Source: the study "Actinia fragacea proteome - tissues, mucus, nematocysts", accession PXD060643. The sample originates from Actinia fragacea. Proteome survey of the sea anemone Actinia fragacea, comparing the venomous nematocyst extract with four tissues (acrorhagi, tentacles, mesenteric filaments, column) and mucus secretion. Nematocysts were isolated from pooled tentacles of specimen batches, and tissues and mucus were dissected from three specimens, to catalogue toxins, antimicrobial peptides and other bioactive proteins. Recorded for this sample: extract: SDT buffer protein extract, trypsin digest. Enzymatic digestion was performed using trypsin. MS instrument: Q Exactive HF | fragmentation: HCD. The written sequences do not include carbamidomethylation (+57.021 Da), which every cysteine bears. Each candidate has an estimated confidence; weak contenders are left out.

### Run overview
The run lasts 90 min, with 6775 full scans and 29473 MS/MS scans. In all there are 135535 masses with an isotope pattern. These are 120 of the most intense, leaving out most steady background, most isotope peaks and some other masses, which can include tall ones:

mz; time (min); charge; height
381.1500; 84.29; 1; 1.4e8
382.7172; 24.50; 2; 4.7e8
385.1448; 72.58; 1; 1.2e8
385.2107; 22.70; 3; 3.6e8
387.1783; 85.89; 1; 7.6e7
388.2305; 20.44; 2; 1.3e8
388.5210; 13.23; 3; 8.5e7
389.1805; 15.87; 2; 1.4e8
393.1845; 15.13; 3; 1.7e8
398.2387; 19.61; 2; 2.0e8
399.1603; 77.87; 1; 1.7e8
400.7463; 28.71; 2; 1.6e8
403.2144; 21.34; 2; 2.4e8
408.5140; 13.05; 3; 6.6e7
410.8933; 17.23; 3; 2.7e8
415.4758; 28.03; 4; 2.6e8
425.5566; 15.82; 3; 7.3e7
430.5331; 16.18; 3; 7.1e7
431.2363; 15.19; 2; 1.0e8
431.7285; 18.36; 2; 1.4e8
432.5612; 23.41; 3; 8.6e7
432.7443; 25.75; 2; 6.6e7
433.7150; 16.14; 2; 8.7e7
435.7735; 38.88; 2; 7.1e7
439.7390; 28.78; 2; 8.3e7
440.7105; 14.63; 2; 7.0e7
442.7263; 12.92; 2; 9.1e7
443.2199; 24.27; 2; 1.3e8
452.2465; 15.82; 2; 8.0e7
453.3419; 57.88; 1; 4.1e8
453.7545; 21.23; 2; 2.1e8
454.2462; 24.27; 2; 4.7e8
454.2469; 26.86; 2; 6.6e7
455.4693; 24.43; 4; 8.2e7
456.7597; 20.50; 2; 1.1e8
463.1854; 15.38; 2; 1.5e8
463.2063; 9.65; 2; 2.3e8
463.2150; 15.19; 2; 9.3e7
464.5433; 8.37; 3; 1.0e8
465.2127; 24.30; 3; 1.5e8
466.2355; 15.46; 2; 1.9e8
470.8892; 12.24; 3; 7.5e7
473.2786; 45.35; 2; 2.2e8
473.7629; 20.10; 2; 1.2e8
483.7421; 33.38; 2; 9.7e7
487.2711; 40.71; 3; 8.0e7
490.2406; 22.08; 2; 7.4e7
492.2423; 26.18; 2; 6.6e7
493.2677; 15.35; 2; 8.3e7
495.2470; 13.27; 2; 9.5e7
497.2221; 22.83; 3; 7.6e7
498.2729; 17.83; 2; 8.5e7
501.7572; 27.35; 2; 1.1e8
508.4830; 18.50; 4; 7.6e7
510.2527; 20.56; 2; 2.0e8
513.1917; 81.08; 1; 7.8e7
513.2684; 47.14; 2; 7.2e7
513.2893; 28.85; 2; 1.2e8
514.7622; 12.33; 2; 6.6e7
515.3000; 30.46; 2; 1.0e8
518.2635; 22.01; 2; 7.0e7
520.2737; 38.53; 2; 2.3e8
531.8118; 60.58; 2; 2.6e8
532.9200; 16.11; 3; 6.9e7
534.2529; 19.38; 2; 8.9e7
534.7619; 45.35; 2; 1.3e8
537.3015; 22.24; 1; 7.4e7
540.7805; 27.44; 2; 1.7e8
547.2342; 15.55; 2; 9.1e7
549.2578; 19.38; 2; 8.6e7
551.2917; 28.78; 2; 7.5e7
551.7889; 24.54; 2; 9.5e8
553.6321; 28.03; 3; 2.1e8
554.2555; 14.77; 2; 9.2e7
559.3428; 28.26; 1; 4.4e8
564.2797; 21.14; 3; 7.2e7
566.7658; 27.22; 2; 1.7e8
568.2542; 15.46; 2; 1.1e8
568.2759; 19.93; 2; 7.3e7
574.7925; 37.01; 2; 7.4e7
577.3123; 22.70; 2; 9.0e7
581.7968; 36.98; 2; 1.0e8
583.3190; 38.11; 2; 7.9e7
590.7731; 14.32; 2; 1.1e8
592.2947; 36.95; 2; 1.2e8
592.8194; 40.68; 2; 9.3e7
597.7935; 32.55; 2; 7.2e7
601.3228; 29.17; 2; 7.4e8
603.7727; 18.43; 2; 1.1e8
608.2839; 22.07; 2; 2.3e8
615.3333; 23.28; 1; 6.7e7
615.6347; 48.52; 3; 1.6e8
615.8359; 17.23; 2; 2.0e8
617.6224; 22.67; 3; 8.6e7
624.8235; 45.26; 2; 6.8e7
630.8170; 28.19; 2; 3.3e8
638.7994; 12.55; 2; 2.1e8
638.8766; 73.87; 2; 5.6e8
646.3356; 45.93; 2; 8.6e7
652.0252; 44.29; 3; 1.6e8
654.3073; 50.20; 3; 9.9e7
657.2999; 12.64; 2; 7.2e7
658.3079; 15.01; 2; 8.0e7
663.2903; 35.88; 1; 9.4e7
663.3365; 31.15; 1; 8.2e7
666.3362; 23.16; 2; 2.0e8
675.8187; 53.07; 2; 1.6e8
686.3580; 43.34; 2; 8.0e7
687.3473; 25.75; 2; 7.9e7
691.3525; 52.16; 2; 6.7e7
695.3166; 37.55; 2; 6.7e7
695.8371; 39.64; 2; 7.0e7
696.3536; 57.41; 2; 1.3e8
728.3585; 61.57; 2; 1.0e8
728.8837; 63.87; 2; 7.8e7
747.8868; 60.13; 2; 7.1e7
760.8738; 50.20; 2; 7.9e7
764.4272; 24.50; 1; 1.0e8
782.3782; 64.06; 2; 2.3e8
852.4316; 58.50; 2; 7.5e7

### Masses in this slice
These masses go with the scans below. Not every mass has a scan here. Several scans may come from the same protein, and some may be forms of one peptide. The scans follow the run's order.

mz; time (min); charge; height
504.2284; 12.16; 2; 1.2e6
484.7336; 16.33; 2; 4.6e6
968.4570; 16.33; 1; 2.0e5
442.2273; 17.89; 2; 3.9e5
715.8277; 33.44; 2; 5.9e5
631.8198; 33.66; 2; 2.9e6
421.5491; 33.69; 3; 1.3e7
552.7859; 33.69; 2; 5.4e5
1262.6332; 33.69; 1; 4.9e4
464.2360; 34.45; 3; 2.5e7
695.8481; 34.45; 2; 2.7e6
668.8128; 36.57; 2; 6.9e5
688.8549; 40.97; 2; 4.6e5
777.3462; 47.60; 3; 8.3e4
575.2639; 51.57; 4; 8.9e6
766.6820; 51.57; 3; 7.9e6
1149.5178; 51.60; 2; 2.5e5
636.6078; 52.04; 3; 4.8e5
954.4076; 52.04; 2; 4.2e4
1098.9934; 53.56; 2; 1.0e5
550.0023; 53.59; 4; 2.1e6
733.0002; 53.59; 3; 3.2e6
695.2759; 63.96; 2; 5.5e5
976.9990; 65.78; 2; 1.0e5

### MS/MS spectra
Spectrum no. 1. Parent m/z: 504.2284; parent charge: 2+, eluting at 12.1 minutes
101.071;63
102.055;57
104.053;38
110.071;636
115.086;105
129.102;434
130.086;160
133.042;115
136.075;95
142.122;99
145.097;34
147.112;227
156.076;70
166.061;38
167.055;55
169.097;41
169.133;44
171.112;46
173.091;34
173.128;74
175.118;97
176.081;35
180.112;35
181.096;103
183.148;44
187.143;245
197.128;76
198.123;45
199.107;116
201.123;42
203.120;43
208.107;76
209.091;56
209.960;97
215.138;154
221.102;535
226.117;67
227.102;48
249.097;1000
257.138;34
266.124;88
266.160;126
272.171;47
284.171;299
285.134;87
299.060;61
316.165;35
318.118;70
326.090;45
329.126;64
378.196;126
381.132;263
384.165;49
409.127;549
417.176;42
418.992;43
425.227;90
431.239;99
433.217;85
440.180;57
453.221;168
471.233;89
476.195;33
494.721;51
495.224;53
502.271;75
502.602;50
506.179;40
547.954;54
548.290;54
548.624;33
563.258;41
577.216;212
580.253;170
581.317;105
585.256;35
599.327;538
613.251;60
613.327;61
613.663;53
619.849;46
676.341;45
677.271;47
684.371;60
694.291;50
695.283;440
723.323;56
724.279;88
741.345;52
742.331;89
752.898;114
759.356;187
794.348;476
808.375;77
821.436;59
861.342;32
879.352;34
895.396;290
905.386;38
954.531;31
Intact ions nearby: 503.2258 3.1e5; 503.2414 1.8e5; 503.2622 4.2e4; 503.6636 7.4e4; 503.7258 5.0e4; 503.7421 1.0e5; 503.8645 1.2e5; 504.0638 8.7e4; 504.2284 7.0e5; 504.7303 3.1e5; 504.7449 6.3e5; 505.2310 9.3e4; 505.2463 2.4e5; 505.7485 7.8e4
Top hit: (pyro)-QHCPAFHK [secure]
From: Uncharacterized protein LOC116290938 (LOC116290938, A0A6P8HMQ5, Actinia tenebrosa)
Interpreted peaks: 101.071 Imm-Q, 110.071 Imm-H, 129.102 y1-H2O, 130.086 y1-NH3, 133.042 Imm-C(cam), 147.112 y1, 169.097 int(PA), 221.102 a2, 249.097 b2, 257.138 int(FH-CO), 266.160 y2-H2O, 284.171 y2, 285.134 int(FH), 316.165 int(PAF), 329.126 int(CPA), 381.132 a3, 409.127 b3, 431.239 y3, 453.221 int(PAFH), 476.195 int(CPAF), 495.224 parent-H2O++, 502.271 y4, 506.179 b4, 577.216 b5, 599.327 y5, 724.279 b6, 742.331 y6-NH3, 759.356 y6, 861.342 b7

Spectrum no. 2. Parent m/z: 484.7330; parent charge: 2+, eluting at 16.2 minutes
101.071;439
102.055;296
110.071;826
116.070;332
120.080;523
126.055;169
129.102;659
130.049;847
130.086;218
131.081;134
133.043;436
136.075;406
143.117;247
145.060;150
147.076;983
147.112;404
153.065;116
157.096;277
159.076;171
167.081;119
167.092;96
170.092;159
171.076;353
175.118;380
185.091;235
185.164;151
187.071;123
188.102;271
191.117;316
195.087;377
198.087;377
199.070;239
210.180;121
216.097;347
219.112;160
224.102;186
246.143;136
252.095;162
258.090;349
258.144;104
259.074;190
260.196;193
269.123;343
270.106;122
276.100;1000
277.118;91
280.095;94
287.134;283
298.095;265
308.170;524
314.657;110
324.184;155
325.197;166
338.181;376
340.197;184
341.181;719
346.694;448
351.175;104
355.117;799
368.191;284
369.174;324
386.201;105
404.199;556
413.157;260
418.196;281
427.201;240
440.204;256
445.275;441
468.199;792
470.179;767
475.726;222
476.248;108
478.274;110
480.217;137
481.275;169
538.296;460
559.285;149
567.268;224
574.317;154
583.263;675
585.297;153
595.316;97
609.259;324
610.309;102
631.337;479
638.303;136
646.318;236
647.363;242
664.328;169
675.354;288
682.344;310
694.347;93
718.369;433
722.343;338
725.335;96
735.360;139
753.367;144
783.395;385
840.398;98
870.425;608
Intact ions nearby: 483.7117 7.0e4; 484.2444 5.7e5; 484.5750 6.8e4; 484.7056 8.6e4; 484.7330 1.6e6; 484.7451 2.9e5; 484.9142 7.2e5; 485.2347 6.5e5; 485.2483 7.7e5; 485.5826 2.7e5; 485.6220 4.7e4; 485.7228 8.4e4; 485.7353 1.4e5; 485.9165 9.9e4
Top hit: QSAVIGHCP [secure]
From: Uncharacterized protein LOC116290938 (LOC116290938, A0A6P8HMQ5, Actinia tenebrosa)
Interpreted peaks: 101.071 a1, 110.071 Imm-H, 116.070 y1, 133.043 Imm-C(cam), 188.102 a2, 198.087 b2-H2O, 199.070 b2-NH3, 216.097 b2, 258.090 y2-H2O, 258.144 int(SAV), 269.123 b3-H2O, 270.106 b3-NH3, 276.100 y2, 287.134 b3, 308.170 int(IGH), 338.181 b7-H2O++, 355.117 int(GHC), 368.191 b4-H2O, 369.174 b4-NH3, 386.201 b4, 413.157 y3, 418.196 b8-H2O++, 427.201 b8++, 468.199 int(IGHC), 470.179 y4, 475.726 parent-H2O++, 481.275 b5-H2O, 538.296 b6-H2O, 583.263 y5, 675.354 b7-H2O, 753.367 y7, 840.398 y8

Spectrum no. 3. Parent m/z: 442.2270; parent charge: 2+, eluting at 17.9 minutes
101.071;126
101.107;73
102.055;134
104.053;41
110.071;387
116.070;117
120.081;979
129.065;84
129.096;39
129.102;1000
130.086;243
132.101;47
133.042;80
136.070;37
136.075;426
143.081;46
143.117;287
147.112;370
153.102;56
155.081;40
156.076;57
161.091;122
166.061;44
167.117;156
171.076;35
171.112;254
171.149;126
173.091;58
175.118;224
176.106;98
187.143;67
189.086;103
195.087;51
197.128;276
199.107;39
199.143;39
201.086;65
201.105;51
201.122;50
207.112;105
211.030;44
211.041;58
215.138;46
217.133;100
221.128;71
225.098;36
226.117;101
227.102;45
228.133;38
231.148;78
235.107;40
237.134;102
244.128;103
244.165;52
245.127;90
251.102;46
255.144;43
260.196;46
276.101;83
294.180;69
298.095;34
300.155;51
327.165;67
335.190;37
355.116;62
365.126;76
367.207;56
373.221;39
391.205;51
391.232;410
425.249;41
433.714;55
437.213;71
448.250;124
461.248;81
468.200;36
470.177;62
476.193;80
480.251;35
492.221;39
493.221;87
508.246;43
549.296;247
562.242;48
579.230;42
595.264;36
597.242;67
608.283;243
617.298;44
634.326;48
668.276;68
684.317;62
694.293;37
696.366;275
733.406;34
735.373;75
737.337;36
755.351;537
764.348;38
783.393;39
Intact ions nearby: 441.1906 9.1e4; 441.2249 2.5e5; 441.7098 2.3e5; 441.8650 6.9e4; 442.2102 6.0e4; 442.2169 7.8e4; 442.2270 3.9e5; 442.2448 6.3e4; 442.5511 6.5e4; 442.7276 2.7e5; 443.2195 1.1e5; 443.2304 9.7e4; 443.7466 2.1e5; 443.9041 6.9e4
Top hit: KFGCPFK [probable]
From: Uncharacterized protein LOC116290938 (LOC116290938, A0A6P8HMQ5, Actinia tenebrosa)
Interpreted peaks: 101.107 a1, 120.081 Imm-F, 129.102 y1-H2O, 130.086 y1-NH3, 133.042 Imm-C(cam), 147.112 y1, 294.180 y2, 365.126 int(FGC), 373.221 y3-H2O, 391.232 y3, 433.714 parent-NH3++, 476.193 b4-NH3, 493.221 b4, 608.283 y5, 737.337 b6, 755.351 y6

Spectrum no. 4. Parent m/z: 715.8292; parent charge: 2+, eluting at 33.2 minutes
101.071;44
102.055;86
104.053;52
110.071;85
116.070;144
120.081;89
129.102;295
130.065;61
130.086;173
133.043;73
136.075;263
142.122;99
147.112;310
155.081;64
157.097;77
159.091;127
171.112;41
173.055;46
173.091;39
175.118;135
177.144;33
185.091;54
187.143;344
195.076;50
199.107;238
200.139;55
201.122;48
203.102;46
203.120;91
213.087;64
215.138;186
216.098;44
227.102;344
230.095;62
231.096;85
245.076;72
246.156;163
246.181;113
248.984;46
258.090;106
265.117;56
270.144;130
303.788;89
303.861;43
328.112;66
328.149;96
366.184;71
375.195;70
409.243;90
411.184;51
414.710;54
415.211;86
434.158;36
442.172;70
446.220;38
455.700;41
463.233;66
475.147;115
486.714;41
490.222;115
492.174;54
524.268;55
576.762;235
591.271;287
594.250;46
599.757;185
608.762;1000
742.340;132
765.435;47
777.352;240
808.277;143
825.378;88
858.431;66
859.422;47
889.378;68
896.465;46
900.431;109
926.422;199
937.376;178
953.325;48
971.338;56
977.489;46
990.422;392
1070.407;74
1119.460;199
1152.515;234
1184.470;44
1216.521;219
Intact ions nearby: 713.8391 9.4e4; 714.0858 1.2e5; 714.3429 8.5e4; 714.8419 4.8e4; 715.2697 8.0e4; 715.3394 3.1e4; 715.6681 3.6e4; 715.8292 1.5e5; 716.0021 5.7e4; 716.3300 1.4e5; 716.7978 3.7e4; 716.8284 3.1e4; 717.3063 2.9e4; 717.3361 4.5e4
Top hit: ITPETM(ox)SMDYVK [probable]
From: Uncharacterized protein LOC116290938 (LOC116290938, A0A6P8HMQ5, Actinia tenebrosa)
Interpreted peaks: 102.055 Imm-E, 104.053 Imm-M, 129.102 y1-H2O, 130.086 y1-NH3, 136.075 Imm-Y, 147.112 y1, 187.143 a2, 215.138 b2, 246.181 y2, 328.149 int(TPE), 409.243 y3, 486.714 y8-H2O++, 524.268 y4, 576.762 y10-CH4SO++, 599.757 y10-H2O++, 608.762 y10++, 742.340 y6, 825.378 y7-CH4SO, 889.378 y7, 926.422 y8-CH4SO, 990.422 y8, 1119.460 y9, 1152.515 y10-CH4SO, 1216.521 y10

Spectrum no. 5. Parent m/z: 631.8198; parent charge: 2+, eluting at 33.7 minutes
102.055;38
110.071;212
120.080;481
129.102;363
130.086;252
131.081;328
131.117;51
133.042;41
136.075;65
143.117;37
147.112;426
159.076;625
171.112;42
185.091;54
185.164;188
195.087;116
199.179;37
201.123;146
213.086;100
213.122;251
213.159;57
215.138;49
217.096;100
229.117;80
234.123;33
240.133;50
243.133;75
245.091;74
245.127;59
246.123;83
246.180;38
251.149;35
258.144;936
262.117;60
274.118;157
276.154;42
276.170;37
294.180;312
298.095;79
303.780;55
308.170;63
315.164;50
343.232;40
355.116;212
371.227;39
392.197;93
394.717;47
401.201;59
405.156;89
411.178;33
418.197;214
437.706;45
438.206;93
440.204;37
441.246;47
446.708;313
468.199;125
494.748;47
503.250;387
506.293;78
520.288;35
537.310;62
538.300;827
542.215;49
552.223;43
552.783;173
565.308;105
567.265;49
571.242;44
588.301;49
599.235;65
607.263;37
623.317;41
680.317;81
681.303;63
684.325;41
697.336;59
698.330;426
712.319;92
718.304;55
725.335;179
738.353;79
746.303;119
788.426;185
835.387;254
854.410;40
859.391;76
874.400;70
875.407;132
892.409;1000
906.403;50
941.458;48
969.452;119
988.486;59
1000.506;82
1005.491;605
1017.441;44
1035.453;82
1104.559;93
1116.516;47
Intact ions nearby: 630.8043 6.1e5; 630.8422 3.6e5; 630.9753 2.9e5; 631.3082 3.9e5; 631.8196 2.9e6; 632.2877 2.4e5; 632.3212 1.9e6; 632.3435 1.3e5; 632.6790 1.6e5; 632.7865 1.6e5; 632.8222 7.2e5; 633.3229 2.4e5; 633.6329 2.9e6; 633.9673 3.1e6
Top hit: SAVIGHCPFFK [secure]
From: Uncharacterized protein LOC116290938 (LOC116290938, A0A6P8HMQ5, Actinia tenebrosa)
Interpreted peaks: 110.071 Imm-H, 120.080 Imm-F, 129.102 y1-H2O, 130.086 y1-NH3, 131.081 a2, 133.042 Imm-C(cam), 143.117 int(AV-CO), 147.112 y1, 159.076 b2, 171.112 int(AV), 185.164 int(VI-CO), 195.087 int(GH), 213.159 int(VI), 240.133 b3-H2O, 245.127 int(PF), 258.144 b3, 276.170 y2-H2O, 294.180 y2, 298.095 int(HC), 308.170 int(IGH), 343.232 a4, 355.116 int(GHC), 371.227 b4, 392.197 int(PFF), 405.156 int(CPF), 418.197 y6++, 441.246 y3, 446.708 y7++, 468.199 int(IGHC), 503.250 y8++, 520.288 y4-H2O, 537.310 a6, 538.300 y4, 542.215 int(HCPF), 552.223 int(CPFF), 552.783 y9++, 565.308 b6, 588.301 y10++, 681.303 y5-NH3, 698.330 y5, 725.335 b7, 835.387 y6, 892.409 y7, 941.458 a9, 969.452 b9, 1005.491 y8, 1104.559 y9, 1116.516 b10

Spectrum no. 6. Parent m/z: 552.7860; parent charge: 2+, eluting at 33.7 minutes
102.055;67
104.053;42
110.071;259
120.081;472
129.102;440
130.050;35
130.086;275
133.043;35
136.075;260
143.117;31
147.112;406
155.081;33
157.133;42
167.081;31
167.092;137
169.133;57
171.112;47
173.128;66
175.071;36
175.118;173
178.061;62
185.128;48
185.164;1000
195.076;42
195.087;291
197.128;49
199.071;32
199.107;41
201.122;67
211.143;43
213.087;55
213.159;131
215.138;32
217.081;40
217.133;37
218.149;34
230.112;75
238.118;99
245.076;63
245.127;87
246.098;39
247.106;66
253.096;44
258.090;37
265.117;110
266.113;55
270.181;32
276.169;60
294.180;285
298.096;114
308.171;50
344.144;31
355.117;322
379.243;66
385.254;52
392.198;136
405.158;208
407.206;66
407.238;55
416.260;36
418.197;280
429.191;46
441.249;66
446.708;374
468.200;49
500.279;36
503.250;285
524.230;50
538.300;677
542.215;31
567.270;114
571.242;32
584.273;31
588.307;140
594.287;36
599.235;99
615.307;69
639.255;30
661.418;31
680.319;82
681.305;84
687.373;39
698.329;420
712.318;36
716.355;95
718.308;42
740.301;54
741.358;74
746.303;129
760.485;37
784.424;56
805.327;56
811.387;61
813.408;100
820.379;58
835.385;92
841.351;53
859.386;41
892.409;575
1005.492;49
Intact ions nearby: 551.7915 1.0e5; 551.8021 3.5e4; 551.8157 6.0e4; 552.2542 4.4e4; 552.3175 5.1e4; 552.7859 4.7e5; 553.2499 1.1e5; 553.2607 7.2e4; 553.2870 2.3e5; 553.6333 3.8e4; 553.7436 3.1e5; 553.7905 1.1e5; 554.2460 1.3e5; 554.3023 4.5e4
Against scan 5, this peptide measures about 158.07 Da lighter. The two peak together, so the shorter may have broken off the longer in the ion source. Recurring here: that scan's y4, y5, y6, y6++, y7, y7++, y8 and y8++. Moved by the same mass: scan 5's b4 to 213.159 (b2 here), b6 to 407.238 (b4 here), b7 to 567.270 (b5 here), b9 to 811.387 (b7 here).
Top hit: VIGHCPFFK [secure]
From: Uncharacterized protein LOC116290938 (LOC116290938, A0A6P8HMQ5, Actinia tenebrosa)
Interpreted peaks: 110.071 Imm-H, 120.081 Imm-F, 129.102 y1-H2O, 130.086 y1-NH3, 133.043 Imm-C(cam), 143.117 int(IG-CO), 147.112 y1, 167.092 int(GH-CO), 171.112 int(IG), 185.164 a2, 195.087 int(GH), 213.159 b2, 217.133 int(PF-CO), 245.127 int(PF), 258.090 int(CP), 270.181 b3, 276.169 y2-H2O, 294.180 y2, 298.096 int(HC), 308.171 int(IGH), 355.117 int(GHC), 379.243 a4, 392.198 int(PFF), 405.158 int(CPF), 407.238 b4, 418.197 y6++, 441.249 y3, 446.708 y7++, 468.200 int(IGHC), 503.250 y8++, 538.300 y4, 542.215 int(HCPF), 567.270 b5, 681.305 y5-NH3, 698.329 y5, 811.387 b7, 835.385 y6, 892.409 y7, 1005.492 y8

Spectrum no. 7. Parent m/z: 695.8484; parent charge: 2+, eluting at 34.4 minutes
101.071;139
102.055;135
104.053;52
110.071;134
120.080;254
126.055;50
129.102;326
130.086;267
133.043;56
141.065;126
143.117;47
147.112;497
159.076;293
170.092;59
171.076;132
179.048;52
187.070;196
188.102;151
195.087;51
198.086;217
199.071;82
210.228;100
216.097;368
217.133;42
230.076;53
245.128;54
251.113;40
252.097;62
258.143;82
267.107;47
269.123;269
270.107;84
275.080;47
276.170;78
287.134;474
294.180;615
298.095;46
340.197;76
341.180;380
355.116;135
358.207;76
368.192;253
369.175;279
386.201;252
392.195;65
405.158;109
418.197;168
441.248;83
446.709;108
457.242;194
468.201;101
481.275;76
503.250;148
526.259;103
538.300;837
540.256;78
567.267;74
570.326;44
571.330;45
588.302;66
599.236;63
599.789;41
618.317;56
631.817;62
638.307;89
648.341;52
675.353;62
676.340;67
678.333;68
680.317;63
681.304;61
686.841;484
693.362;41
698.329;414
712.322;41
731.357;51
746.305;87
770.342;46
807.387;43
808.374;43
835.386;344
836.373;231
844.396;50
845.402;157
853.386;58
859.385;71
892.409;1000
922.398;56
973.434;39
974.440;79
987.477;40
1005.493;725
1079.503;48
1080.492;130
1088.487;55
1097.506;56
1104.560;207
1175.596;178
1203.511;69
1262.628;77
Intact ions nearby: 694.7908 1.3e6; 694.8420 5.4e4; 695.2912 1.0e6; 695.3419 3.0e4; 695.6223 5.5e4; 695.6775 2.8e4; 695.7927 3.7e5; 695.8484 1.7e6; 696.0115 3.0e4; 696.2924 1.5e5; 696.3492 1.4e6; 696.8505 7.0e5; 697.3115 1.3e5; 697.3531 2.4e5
Against scan 5, the neutral mass is about 128.06 Da heavier. Shared peaks include that scan's y6, y6++, y7, y7++, y8, y8++, y9 and y10++. Shifted by that mass: that scan's b2 to 287.134 (b3 here), b3 to 386.201 (b4 here), b6 to 693.362 (b7 here), b7 to 853.386 (b8 here), b9 to 1097.506 (b10 here).
Top hit: QSAVIGHCPFFK [secure]
From: Uncharacterized protein LOC116290938 (LOC116290938, A0A6P8HMQ5, Actinia tenebrosa)
Interpreted peaks: 101.071 a1, 110.071 Imm-H, 120.080 Imm-F, 129.102 y1-H2O, 130.086 y1-NH3, 133.043 Imm-C(cam), 141.065 int(SA-H2O), 147.112 y1, 159.076 int(SA), 188.102 a2, 195.087 int(GH), 198.086 b2-H2O, 199.071 b2-NH3, 216.097 b2, 217.133 int(PF-CO), 245.128 int(PF), 258.143 int(SAV), 269.123 b3-H2O, 270.107 b3-NH3, 276.170 y2-H2O, 287.134 b3, 294.180 y2, 298.095 int(HC), 355.116 int(GHC), 358.207 a4, 368.192 b4-H2O, 369.175 b4-NH3, 386.201 b4, 392.195 int(PFF), 405.158 int(CPF), 418.197 y6++, 441.248 y3, 446.709 y7++, 468.201 int(IGHC), 481.275 b5-H2O, 503.250 y8++, 538.300 y4, 540.256 b10-H2O++, 588.302 y10++, 631.817 y11++, 675.353 b7-H2O, 676.340 b7-NH3, 681.304 y5-NH3, 686.841 parent-H2O++, 693.362 b7, 698.329 y5, 835.386 y6, 836.373 b8-NH3, 853.386 b8, 892.409 y7, 1005.493 y8, 1079.503 b10-H2O, 1080.492 b10-NH3, 1097.506 b10, 1104.560 y9, 1175.596 y10, 1262.628 y11

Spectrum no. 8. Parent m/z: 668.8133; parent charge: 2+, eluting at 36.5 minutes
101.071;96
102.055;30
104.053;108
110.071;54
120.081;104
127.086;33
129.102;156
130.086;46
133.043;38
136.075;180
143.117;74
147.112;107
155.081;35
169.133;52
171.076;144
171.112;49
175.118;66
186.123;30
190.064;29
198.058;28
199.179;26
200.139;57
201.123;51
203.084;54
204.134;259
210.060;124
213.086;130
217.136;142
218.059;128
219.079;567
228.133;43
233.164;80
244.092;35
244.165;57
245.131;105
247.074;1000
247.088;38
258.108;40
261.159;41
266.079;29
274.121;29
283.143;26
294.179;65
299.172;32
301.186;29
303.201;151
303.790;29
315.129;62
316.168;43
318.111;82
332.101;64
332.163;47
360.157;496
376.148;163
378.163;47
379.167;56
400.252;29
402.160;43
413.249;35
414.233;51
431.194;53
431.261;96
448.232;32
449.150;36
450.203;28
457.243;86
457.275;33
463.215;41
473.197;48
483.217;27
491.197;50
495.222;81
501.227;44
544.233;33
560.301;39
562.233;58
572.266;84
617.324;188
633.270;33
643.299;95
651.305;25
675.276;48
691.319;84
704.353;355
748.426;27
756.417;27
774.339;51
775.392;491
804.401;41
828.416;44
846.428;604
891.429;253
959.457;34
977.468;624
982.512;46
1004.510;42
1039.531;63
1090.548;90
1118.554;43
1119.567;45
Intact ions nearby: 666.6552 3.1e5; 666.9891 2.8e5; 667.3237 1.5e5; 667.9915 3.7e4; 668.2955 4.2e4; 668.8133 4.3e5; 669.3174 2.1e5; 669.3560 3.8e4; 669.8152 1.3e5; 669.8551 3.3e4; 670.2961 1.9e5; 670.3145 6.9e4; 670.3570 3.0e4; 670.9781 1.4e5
Top hit: DMIMAASGEQVGK [secure]
From: Uncharacterized protein LOC116290938 (LOC116290938, A0A6P8HMQ5, Actinia tenebrosa)
Interpreted peaks: 101.071 Imm-Q, 102.055 Imm-E, 104.053 Imm-M, 129.102 y1-H2O, 130.086 y1-NH3, 147.112 y1, 186.123 y2-H2O, 200.139 int(QV-CO), 203.084 int(MA), 204.134 y2, 217.136 int(MI-CO), 219.079 a2, 228.133 int(QV), 245.131 int(MI), 247.074 b2, 258.108 int(EQ), 274.121 int(MAA), 303.201 y3, 315.129 int(GEQ), 316.168 int(IMA), 332.163 a3, 360.157 b3, 402.160 int(SGEQ), 413.249 y4-H2O, 414.233 y4-NH3, 431.261 y4, 491.197 b4, 560.301 y5, 562.233 b5, 617.324 y6, 633.270 b6, 704.353 y7, 775.392 y8, 828.416 y9-H2O, 846.428 y9, 959.457 y10-H2O, 977.468 y10, 1090.548 y11

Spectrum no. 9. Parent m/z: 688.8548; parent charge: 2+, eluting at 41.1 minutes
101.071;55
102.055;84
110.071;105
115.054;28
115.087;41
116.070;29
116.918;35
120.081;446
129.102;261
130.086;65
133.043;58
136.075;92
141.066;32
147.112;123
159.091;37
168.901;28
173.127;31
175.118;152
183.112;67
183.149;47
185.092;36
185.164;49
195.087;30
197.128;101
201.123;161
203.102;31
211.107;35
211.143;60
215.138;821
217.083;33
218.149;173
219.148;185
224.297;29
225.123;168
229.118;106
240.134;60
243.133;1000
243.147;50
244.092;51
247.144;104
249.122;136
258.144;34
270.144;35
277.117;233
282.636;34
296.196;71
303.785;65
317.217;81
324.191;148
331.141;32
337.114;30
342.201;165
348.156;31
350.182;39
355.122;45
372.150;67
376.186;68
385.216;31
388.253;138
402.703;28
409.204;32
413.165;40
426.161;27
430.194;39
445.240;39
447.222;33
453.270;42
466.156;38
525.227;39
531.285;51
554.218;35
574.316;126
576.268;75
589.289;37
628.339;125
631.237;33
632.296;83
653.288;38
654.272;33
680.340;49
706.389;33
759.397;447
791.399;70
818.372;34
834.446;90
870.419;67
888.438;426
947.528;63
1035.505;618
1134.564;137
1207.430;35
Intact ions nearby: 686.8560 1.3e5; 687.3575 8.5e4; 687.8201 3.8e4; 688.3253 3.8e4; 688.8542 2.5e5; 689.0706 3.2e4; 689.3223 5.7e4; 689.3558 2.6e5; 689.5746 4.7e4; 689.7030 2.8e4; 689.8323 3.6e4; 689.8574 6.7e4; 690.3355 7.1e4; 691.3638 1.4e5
Top hit: ELVFEANGEAVAK [secure]
From: Uncharacterized protein LOC116290938 (LOC116290938, A0A6P8HMQ5, Actinia tenebrosa)
Interpreted peaks: 102.055 a1, 120.081 Imm-F, 129.102 y1-H2O, 130.086 y1-NH3, 147.112 y1, 201.123 y2-NH3, 215.138 a2, 218.149 y2, 219.148 int(VF-CO), 225.123 b2-H2O, 243.133 b2, 247.144 int(VF), 249.122 int(FE-CO), 277.117 int(FE), 317.217 y3, 324.191 b3-H2O, 342.201 b3, 348.156 int(FEA), 372.150 int(EANG), 376.186 int(VFE), 388.253 y4, 447.222 int(VFEA), 574.316 y6, 680.340 parent-NH3++, 759.397 y8, 870.419 y9-H2O, 888.438 y9, 1035.505 y10, 1134.564 y11

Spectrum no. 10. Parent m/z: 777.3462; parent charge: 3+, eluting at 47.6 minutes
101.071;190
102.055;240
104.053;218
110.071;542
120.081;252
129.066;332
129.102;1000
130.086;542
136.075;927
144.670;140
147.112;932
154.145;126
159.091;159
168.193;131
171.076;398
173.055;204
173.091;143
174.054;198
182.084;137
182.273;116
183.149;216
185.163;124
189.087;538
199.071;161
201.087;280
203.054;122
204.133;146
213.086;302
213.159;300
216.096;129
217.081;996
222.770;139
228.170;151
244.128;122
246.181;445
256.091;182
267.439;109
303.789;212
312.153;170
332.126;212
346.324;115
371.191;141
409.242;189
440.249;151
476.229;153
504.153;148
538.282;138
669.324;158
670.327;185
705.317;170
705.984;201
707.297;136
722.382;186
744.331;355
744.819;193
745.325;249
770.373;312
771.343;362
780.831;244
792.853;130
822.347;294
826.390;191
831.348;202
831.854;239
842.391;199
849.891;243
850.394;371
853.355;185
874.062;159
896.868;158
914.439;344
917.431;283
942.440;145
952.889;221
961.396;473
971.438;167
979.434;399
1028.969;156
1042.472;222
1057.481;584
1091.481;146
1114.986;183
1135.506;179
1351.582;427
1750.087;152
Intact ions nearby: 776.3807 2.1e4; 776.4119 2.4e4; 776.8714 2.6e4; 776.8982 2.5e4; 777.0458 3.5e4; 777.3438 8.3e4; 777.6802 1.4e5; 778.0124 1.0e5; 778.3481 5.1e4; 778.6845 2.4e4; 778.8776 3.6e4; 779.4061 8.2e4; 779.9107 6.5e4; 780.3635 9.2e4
Top hit: TDGDDKPIHSEW(diox)FTMEYVK [probable]
From: Uncharacterized protein LOC116290938 (LOC116290938, A0A6P8HMQ5, Actinia tenebrosa)
Interpreted peaks: 102.055 Imm-E, 104.053 Imm-M, 110.071 Imm-H, 120.081 Imm-F, 129.102 y1-H2O, 130.086 y1-NH3, 136.075 Imm-Y, 147.112 y1, 159.091 Imm-W, 173.055 int(DG), 189.087 a2, 199.071 b2-H2O, 217.081 b2, 228.170 y2-H2O, 244.128 int(DK), 246.181 y2, 256.091 b3-H2O, 409.242 y3, 504.153 b5, 538.282 y4, 669.324 y5, 705.317 y17+++, 707.297 b12++, 744.819 y11++, 745.325 y11++ M+1, 770.373 y6, 771.343 parent-H2O+++, 780.831 b13++, 792.853 y12-NH3++, 822.347 b14-H2O++, 831.348 b14++, 831.854 b14++ M+1, 842.391 b8, 849.891 y13++, 850.394 y13++ M+1, 896.868 b15++, 917.431 y7, 952.889 b16-NH3++, 961.396 b16++, 971.438 y15++, 979.434 b9, 1028.969 y16++, 1057.481 y17++, 1114.986 y18++, 1135.506 y8, 1351.582 y10

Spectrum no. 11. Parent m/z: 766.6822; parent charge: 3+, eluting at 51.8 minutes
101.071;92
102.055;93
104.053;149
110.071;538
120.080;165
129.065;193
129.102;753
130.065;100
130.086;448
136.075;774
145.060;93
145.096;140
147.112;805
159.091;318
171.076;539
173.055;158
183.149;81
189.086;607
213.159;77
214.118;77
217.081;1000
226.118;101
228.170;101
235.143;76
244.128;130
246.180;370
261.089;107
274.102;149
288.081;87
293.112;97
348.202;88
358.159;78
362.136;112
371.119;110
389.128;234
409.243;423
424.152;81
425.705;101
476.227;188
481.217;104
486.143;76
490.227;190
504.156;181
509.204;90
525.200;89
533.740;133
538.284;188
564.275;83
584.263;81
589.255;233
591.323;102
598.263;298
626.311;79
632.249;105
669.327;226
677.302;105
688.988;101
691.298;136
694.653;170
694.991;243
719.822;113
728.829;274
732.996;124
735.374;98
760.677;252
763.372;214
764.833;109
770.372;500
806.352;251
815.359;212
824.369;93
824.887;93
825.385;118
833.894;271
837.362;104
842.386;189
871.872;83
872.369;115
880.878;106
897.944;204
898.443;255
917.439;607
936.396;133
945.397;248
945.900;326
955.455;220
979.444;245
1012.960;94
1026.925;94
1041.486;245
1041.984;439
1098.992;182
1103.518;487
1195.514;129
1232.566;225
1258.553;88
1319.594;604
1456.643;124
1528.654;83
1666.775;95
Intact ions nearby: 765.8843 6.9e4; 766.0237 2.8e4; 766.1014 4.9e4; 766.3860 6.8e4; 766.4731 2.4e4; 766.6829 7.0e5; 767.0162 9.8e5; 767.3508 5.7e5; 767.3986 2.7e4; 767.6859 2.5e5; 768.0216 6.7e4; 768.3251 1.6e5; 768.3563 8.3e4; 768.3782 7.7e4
Compared with scan 10, the neutral mass is about 31.99 Da lighter. The peaks in common include scan 10's b9, y1, y2, y3, y4, y5, y6 and y7. Moved by the same mass, divided by the ion's charge: that scan's b12++ to 691.298, b13++ to 764.833, b14++ to 815.359, b15++ to 880.878, b16++ to 945.397.
Top hit: TDGDDKPIHSEWFTMEYVK [secure]
From: Uncharacterized protein LOC116290938 (LOC116290938, A0A6P8HMQ5, Actinia tenebrosa)
Interpreted peaks: 102.055 Imm-E, 104.053 Imm-M, 110.071 Imm-H, 120.080 Imm-F, 129.102 y1-H2O, 130.086 y1-NH3, 136.075 Imm-Y, 145.060 int(DG-CO), 147.112 y1, 159.091 Imm-W, 173.055 int(DG), 189.086 a2, 217.081 b2, 228.170 y2-H2O, 244.128 int(DK), 246.180 y2, 261.089 int(ME), 274.102 b3, 288.081 int(DGD), 293.112 int(EY), 348.202 int(PIH), 362.136 int(TME), 371.119 b4-H2O, 389.128 b4, 409.243 y3, 424.152 int(MEY), 481.217 b9-H2O++, 486.143 b5-H2O, 490.227 b9++, 504.156 b5, 509.204 int(FTME), 525.200 int(TMEY), 533.740 b10++, 538.284 y4, 564.275 int(PIHSE), 589.255 b11-H2O++, 598.263 b11++, 632.249 b6, 669.327 y5, 691.298 b12++, 694.653 y17+++, 694.991 y17+++ M+1, 719.822 y11-H2O++, 728.829 y11++, 732.996 y18+++, 760.677 parent-H2O+++, 764.833 b13++, 770.372 y6, 806.352 b14-H2O++, 815.359 b14++, 824.369 b8-H2O, 824.887 y13-H2O++, 825.385 y13-NH3++, 833.894 y13++, 842.386 b8, 871.872 b15-H2O++, 872.369 b15-NH3++, 880.878 b15++, 897.944 y14++, 898.443 y14++ M+1, 917.439 y7, 936.396 b16-H2O++, 945.397 b16++, 945.900 b16++ M+1, 955.455 y15++, 979.444 b9, 1012.960 y16++, 1026.925 b17++, 1041.486 y17++, 1041.984 y17++ M+1, 1098.992 y18++, 1103.518 y8, 1195.514 b11, 1232.566 y9, 1319.594 y10, 1456.643 y11, 1528.654 b13, 1666.775 y13

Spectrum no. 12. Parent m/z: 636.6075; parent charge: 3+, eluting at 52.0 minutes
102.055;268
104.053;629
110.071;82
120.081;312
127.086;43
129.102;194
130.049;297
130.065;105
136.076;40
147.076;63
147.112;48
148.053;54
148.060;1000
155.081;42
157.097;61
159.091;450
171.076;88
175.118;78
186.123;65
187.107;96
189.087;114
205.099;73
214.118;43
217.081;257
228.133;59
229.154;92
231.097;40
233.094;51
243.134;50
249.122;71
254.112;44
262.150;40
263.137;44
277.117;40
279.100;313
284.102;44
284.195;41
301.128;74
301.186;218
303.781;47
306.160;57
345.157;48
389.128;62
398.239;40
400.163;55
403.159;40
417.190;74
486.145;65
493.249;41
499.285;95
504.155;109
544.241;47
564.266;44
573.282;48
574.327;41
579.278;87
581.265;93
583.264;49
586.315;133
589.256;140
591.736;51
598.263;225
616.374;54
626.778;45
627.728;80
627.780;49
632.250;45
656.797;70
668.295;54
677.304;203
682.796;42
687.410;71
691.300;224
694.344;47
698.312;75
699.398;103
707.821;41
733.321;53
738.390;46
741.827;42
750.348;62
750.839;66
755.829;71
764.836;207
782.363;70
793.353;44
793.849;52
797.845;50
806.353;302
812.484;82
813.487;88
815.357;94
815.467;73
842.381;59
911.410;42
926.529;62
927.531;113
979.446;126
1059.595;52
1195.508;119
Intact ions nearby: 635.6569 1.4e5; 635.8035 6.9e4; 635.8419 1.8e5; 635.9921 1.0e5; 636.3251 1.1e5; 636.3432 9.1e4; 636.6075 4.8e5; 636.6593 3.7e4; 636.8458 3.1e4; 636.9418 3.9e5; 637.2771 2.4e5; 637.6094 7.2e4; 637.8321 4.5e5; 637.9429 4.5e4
Compared with scan 11, the neutral mass is about 390.22 Da lighter. The peaks in common include that scan's b6, b8, b9, b11, b11++, b12++, b13++ and b14++. Shifted by that mass: that scan's y4 to 148.060 (y1 here), y5 to 279.100 (y2 here).
Top hit: TDGDDKPIHSEWFTME [secure]
From: Uncharacterized protein LOC116290938 (LOC116290938, A0A6P8HMQ5, Actinia tenebrosa)
Interpreted peaks: 102.055 Imm-E, 104.053 Imm-M, 110.071 Imm-H, 120.081 Imm-F, 130.049 y1-H2O, 148.060 y1, 159.091 Imm-W, 189.087 a2, 205.099 int(TM-CO), 217.081 b2, 233.094 int(TM), 249.122 int(FT), 279.100 y2, 389.128 b4, 403.159 int(SEW), 486.145 b5-H2O, 504.155 b5, 589.256 b11-H2O++, 598.263 b11++, 632.250 b6, 691.300 b12++, 755.829 b13-H2O++, 764.836 b13++, 806.353 b14-H2O++, 815.357 b14++, 842.381 b8, 979.446 b9, 1195.508 b11

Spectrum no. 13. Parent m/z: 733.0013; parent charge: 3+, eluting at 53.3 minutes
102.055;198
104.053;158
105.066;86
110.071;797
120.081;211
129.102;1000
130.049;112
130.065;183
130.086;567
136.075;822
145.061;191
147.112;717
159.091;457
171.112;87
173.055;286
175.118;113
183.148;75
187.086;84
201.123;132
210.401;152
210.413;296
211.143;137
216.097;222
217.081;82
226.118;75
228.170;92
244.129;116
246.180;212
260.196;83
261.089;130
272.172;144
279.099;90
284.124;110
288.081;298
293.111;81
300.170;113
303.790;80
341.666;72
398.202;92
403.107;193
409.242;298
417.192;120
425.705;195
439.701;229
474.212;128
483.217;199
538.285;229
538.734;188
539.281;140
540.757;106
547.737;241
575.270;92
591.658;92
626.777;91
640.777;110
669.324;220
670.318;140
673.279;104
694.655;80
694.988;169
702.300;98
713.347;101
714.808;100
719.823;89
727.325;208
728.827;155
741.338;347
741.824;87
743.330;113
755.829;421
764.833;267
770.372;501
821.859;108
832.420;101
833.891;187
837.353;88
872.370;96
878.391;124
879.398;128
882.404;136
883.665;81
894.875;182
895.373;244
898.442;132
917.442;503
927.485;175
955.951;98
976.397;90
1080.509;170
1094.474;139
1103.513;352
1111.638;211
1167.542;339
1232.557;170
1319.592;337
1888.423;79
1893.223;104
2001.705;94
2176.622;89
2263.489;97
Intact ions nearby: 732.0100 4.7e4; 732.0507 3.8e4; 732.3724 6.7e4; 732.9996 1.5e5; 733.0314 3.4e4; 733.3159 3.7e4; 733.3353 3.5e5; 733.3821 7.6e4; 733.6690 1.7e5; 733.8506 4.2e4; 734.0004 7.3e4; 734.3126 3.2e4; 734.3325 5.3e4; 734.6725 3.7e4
Against scan 11, the neutral mass is about 101.04 Da lighter. The peaks in common include that scan's y6, y7, y8, y9, y10, y11++, y13++ and y17+++. Moved by the same mass: that scan's b3 to 173.055 (b2 here), b4 to 288.081 (b3 here), b5 to 403.107 (b4 here), b8 to 741.338 (b7 here), b9 to 878.391 (b8 here).
Top hit: DGDDKPIHSEWFTMEYVK [secure]
From: Uncharacterized protein LOC116290938 (LOC116290938, A0A6P8HMQ5, Actinia tenebrosa)
Interpreted peaks: 102.055 Imm-E, 104.053 Imm-M, 110.071 Imm-H, 120.081 Imm-F, 129.102 y1-H2O, 130.086 y1-NH3, 136.075 Imm-Y, 145.061 a2, 147.112 y1, 159.091 Imm-W, 173.055 b2, 183.148 int(PI-CO), 211.143 int(PI), 217.081 int(SE), 228.170 y2-H2O, 244.129 int(DK), 246.180 y2, 261.089 int(ME), 288.081 b3, 293.111 int(EY), 403.107 b4, 409.242 y3, 439.701 b8++, 474.212 b9-H2O++, 483.217 b9++, 538.285 y4, 538.734 b10-H2O++, 547.737 b10++, 640.777 b11++, 669.324 y5, 694.655 y17+++, 694.988 y17+++ M+1, 713.347 a7, 719.823 y11-H2O++, 727.325 parent-NH3+++, 728.827 y11++, 741.338 b7, 755.829 b13-H2O++, 764.833 b13++, 770.372 y6, 833.891 y13++, 878.391 b8, 879.398 b8 M+1, 894.875 b15++, 895.373 b15++ M+1, 917.442 y7, 976.397 b16++, 1094.474 b10, 1103.513 y8, 1232.557 y9, 1319.592 y10

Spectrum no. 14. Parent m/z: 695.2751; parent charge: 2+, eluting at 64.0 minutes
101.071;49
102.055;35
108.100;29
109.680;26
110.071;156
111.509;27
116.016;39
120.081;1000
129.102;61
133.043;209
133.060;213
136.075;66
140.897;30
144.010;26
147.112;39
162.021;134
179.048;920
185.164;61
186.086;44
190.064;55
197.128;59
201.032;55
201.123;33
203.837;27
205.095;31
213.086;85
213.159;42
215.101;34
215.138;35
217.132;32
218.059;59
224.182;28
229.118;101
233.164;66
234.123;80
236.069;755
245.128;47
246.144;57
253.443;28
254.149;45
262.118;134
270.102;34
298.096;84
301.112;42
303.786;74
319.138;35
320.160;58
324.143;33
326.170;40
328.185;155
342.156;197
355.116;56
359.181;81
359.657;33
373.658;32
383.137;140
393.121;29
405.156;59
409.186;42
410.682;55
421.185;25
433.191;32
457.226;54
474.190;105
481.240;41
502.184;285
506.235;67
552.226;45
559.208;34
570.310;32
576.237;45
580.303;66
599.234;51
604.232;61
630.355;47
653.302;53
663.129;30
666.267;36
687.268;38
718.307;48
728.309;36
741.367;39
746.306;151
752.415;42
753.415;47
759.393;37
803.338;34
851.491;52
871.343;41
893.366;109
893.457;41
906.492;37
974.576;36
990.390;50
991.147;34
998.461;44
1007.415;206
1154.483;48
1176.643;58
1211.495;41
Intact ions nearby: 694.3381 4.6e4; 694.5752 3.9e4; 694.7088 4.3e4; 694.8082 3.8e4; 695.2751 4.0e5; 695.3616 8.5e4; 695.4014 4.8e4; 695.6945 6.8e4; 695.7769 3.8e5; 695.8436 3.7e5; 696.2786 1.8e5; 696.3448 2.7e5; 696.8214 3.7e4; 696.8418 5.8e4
Top hit: FGHCPFFNFGC [secure]
From: Uncharacterized protein LOC116290938 (LOC116290938, A0A6P8HMQ5, Actinia tenebrosa)
Interpreted peaks: 110.071 Imm-H, 120.081 Imm-F, 133.043 Imm-C(cam), 179.048 y1, 205.095 b2, 217.132 int(PF-CO), 218.059 y2-H2O, 234.123 int(FN-CO), 236.069 y2, 245.128 int(PF), 262.118 int(FN), 270.102 int(HC-CO), 298.096 int(HC), 319.138 int(NFG), 324.143 b3-H2O, 342.156 b3, 355.116 int(GHC), 373.658 b6++, 383.137 y3, 405.156 int(CPF), 409.186 int(FFN), 474.190 a4, 502.184 b4, 506.235 int(PFFN), 552.226 int(CPFF), 599.234 b5, 653.302 int(PFFNF), 718.307 a6, 746.306 b6, 871.343 y7-NH3, 893.366 b7, 990.390 b8-NH3, 1007.415 b8, 1154.483 b9, 1211.495 b10

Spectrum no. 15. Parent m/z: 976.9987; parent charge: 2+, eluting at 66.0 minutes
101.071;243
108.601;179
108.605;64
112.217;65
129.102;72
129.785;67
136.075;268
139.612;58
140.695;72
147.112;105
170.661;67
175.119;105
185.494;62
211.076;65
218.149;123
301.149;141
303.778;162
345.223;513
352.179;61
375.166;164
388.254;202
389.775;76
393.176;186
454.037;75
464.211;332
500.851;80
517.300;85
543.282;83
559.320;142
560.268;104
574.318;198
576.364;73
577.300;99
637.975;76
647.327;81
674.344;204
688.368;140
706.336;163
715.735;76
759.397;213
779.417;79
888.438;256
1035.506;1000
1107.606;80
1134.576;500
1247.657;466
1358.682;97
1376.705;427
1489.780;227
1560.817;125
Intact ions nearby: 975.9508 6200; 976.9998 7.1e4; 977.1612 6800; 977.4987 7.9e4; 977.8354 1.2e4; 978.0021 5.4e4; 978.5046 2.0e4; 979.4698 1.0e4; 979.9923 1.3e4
Against scan 9, this peptide measures about 576.29 Da heavier. Recurring here: that scan's y1, y2, y4, y6, y8, y9, y10 and y11.
Top hit: YTQALELVFEANGEAVAK [secure]
From: Uncharacterized protein LOC116290938 (LOC116290938, A0A6P8HMQ5, Actinia tenebrosa)
Interpreted peaks: 101.071 Imm-Q, 129.102 y1-H2O, 136.075 Imm-Y, 147.112 y1, 218.149 y2, 301.149 int(TQA), 375.166 b3-H2O, 388.254 y4, 393.176 b3, 464.211 b4, 517.300 y5, 560.268 b5-NH3, 574.318 y6, 577.300 b5, 706.336 b6, 759.397 y8, 888.438 y9, 1035.506 y10, 1134.576 y11, 1247.657 y12, 1358.682 y13-H2O, 1376.705 y13, 1489.780 y14, 1560.817 y15

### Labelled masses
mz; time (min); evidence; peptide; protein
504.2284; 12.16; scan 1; (pyro)-QHCPAFHK; Uncharacterized protein LOC116290938 (A0A6P8HMQ5)
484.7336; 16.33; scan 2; QSAVIGHCP; Uncharacterized protein LOC116290938 (A0A6P8HMQ5)
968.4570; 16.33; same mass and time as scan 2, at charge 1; QSAVIGHCP; Uncharacterized protein LOC116290938 (A0A6P8HMQ5)
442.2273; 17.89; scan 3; KFGCPFK; Uncharacterized protein LOC116290938 (A0A6P8HMQ5)
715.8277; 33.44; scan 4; ITPETM(ox)SMDYVK; Uncharacterized protein LOC116290938 (A0A6P8HMQ5)
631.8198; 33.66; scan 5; SAVIGHCPFFK; Uncharacterized protein LOC116290938 (A0A6P8HMQ5)
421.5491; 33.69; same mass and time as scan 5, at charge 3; SAVIGHCPFFK; Uncharacterized protein LOC116290938 (A0A6P8HMQ5)
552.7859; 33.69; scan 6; VIGHCPFFK; Uncharacterized protein LOC116290938 (A0A6P8HMQ5)
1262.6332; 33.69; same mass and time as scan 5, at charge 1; SAVIGHCPFFK; Uncharacterized protein LOC116290938 (A0A6P8HMQ5)
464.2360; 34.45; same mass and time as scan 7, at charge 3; QSAVIGHCPFFK; Uncharacterized protein LOC116290938 (A0A6P8HMQ5)
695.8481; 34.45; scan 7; QSAVIGHCPFFK; Uncharacterized protein LOC116290938 (A0A6P8HMQ5)
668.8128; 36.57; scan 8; DMIMAASGEQVGK; Uncharacterized protein LOC116290938 (A0A6P8HMQ5)
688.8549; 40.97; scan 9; ELVFEANGEAVAK; Uncharacterized protein LOC116290938 (A0A6P8HMQ5)
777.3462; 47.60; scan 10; TDGDDKPIHSEW(diox)FTMEYVK; Uncharacterized protein LOC116290938 (A0A6P8HMQ5)
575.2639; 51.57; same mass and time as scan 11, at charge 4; TDGDDKPIHSEWFTMEYVK; Uncharacterized protein LOC116290938 (A0A6P8HMQ5)
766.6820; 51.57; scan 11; TDGDDKPIHSEWFTMEYVK; Uncharacterized protein LOC116290938 (A0A6P8HMQ5)
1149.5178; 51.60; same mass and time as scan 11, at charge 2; TDGDDKPIHSEWFTMEYVK; Uncharacterized protein LOC116290938 (A0A6P8HMQ5)
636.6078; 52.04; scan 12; TDGDDKPIHSEWFTME; Uncharacterized protein LOC116290938 (A0A6P8HMQ5)
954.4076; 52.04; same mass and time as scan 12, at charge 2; TDGDDKPIHSEWFTME; Uncharacterized protein LOC116290938 (A0A6P8HMQ5)
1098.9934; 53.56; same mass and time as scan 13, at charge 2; DGDDKPIHSEWFTMEYVK; Uncharacterized protein LOC116290938 (A0A6P8HMQ5)
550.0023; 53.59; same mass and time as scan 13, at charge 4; DGDDKPIHSEWFTMEYVK; Uncharacterized protein LOC116290938 (A0A6P8HMQ5)
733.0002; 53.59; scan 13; DGDDKPIHSEWFTMEYVK; Uncharacterized protein LOC116290938 (A0A6P8HMQ5)
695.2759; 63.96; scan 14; FGHCPFFNFGC; Uncharacterized protein LOC116290938 (A0A6P8HMQ5)
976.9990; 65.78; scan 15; YTQALELVFEANGEAVAK; Uncharacterized protein LOC116290938 (A0A6P8HMQ5)

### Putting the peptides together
- Scans 1, 2, 3, 4, 5, 6, 7, 8, 9, 10, 11, 12, 13, 14 and 15: 14 peptides of Uncharacterized protein LOC116290938 (LOC116290938, A0A6P8HMQ5, Actinia tenebrosa). These scans cover residues 306-329, 333-351, 426-443, 463-470, 524-541 and 563-574 of its 676 residues.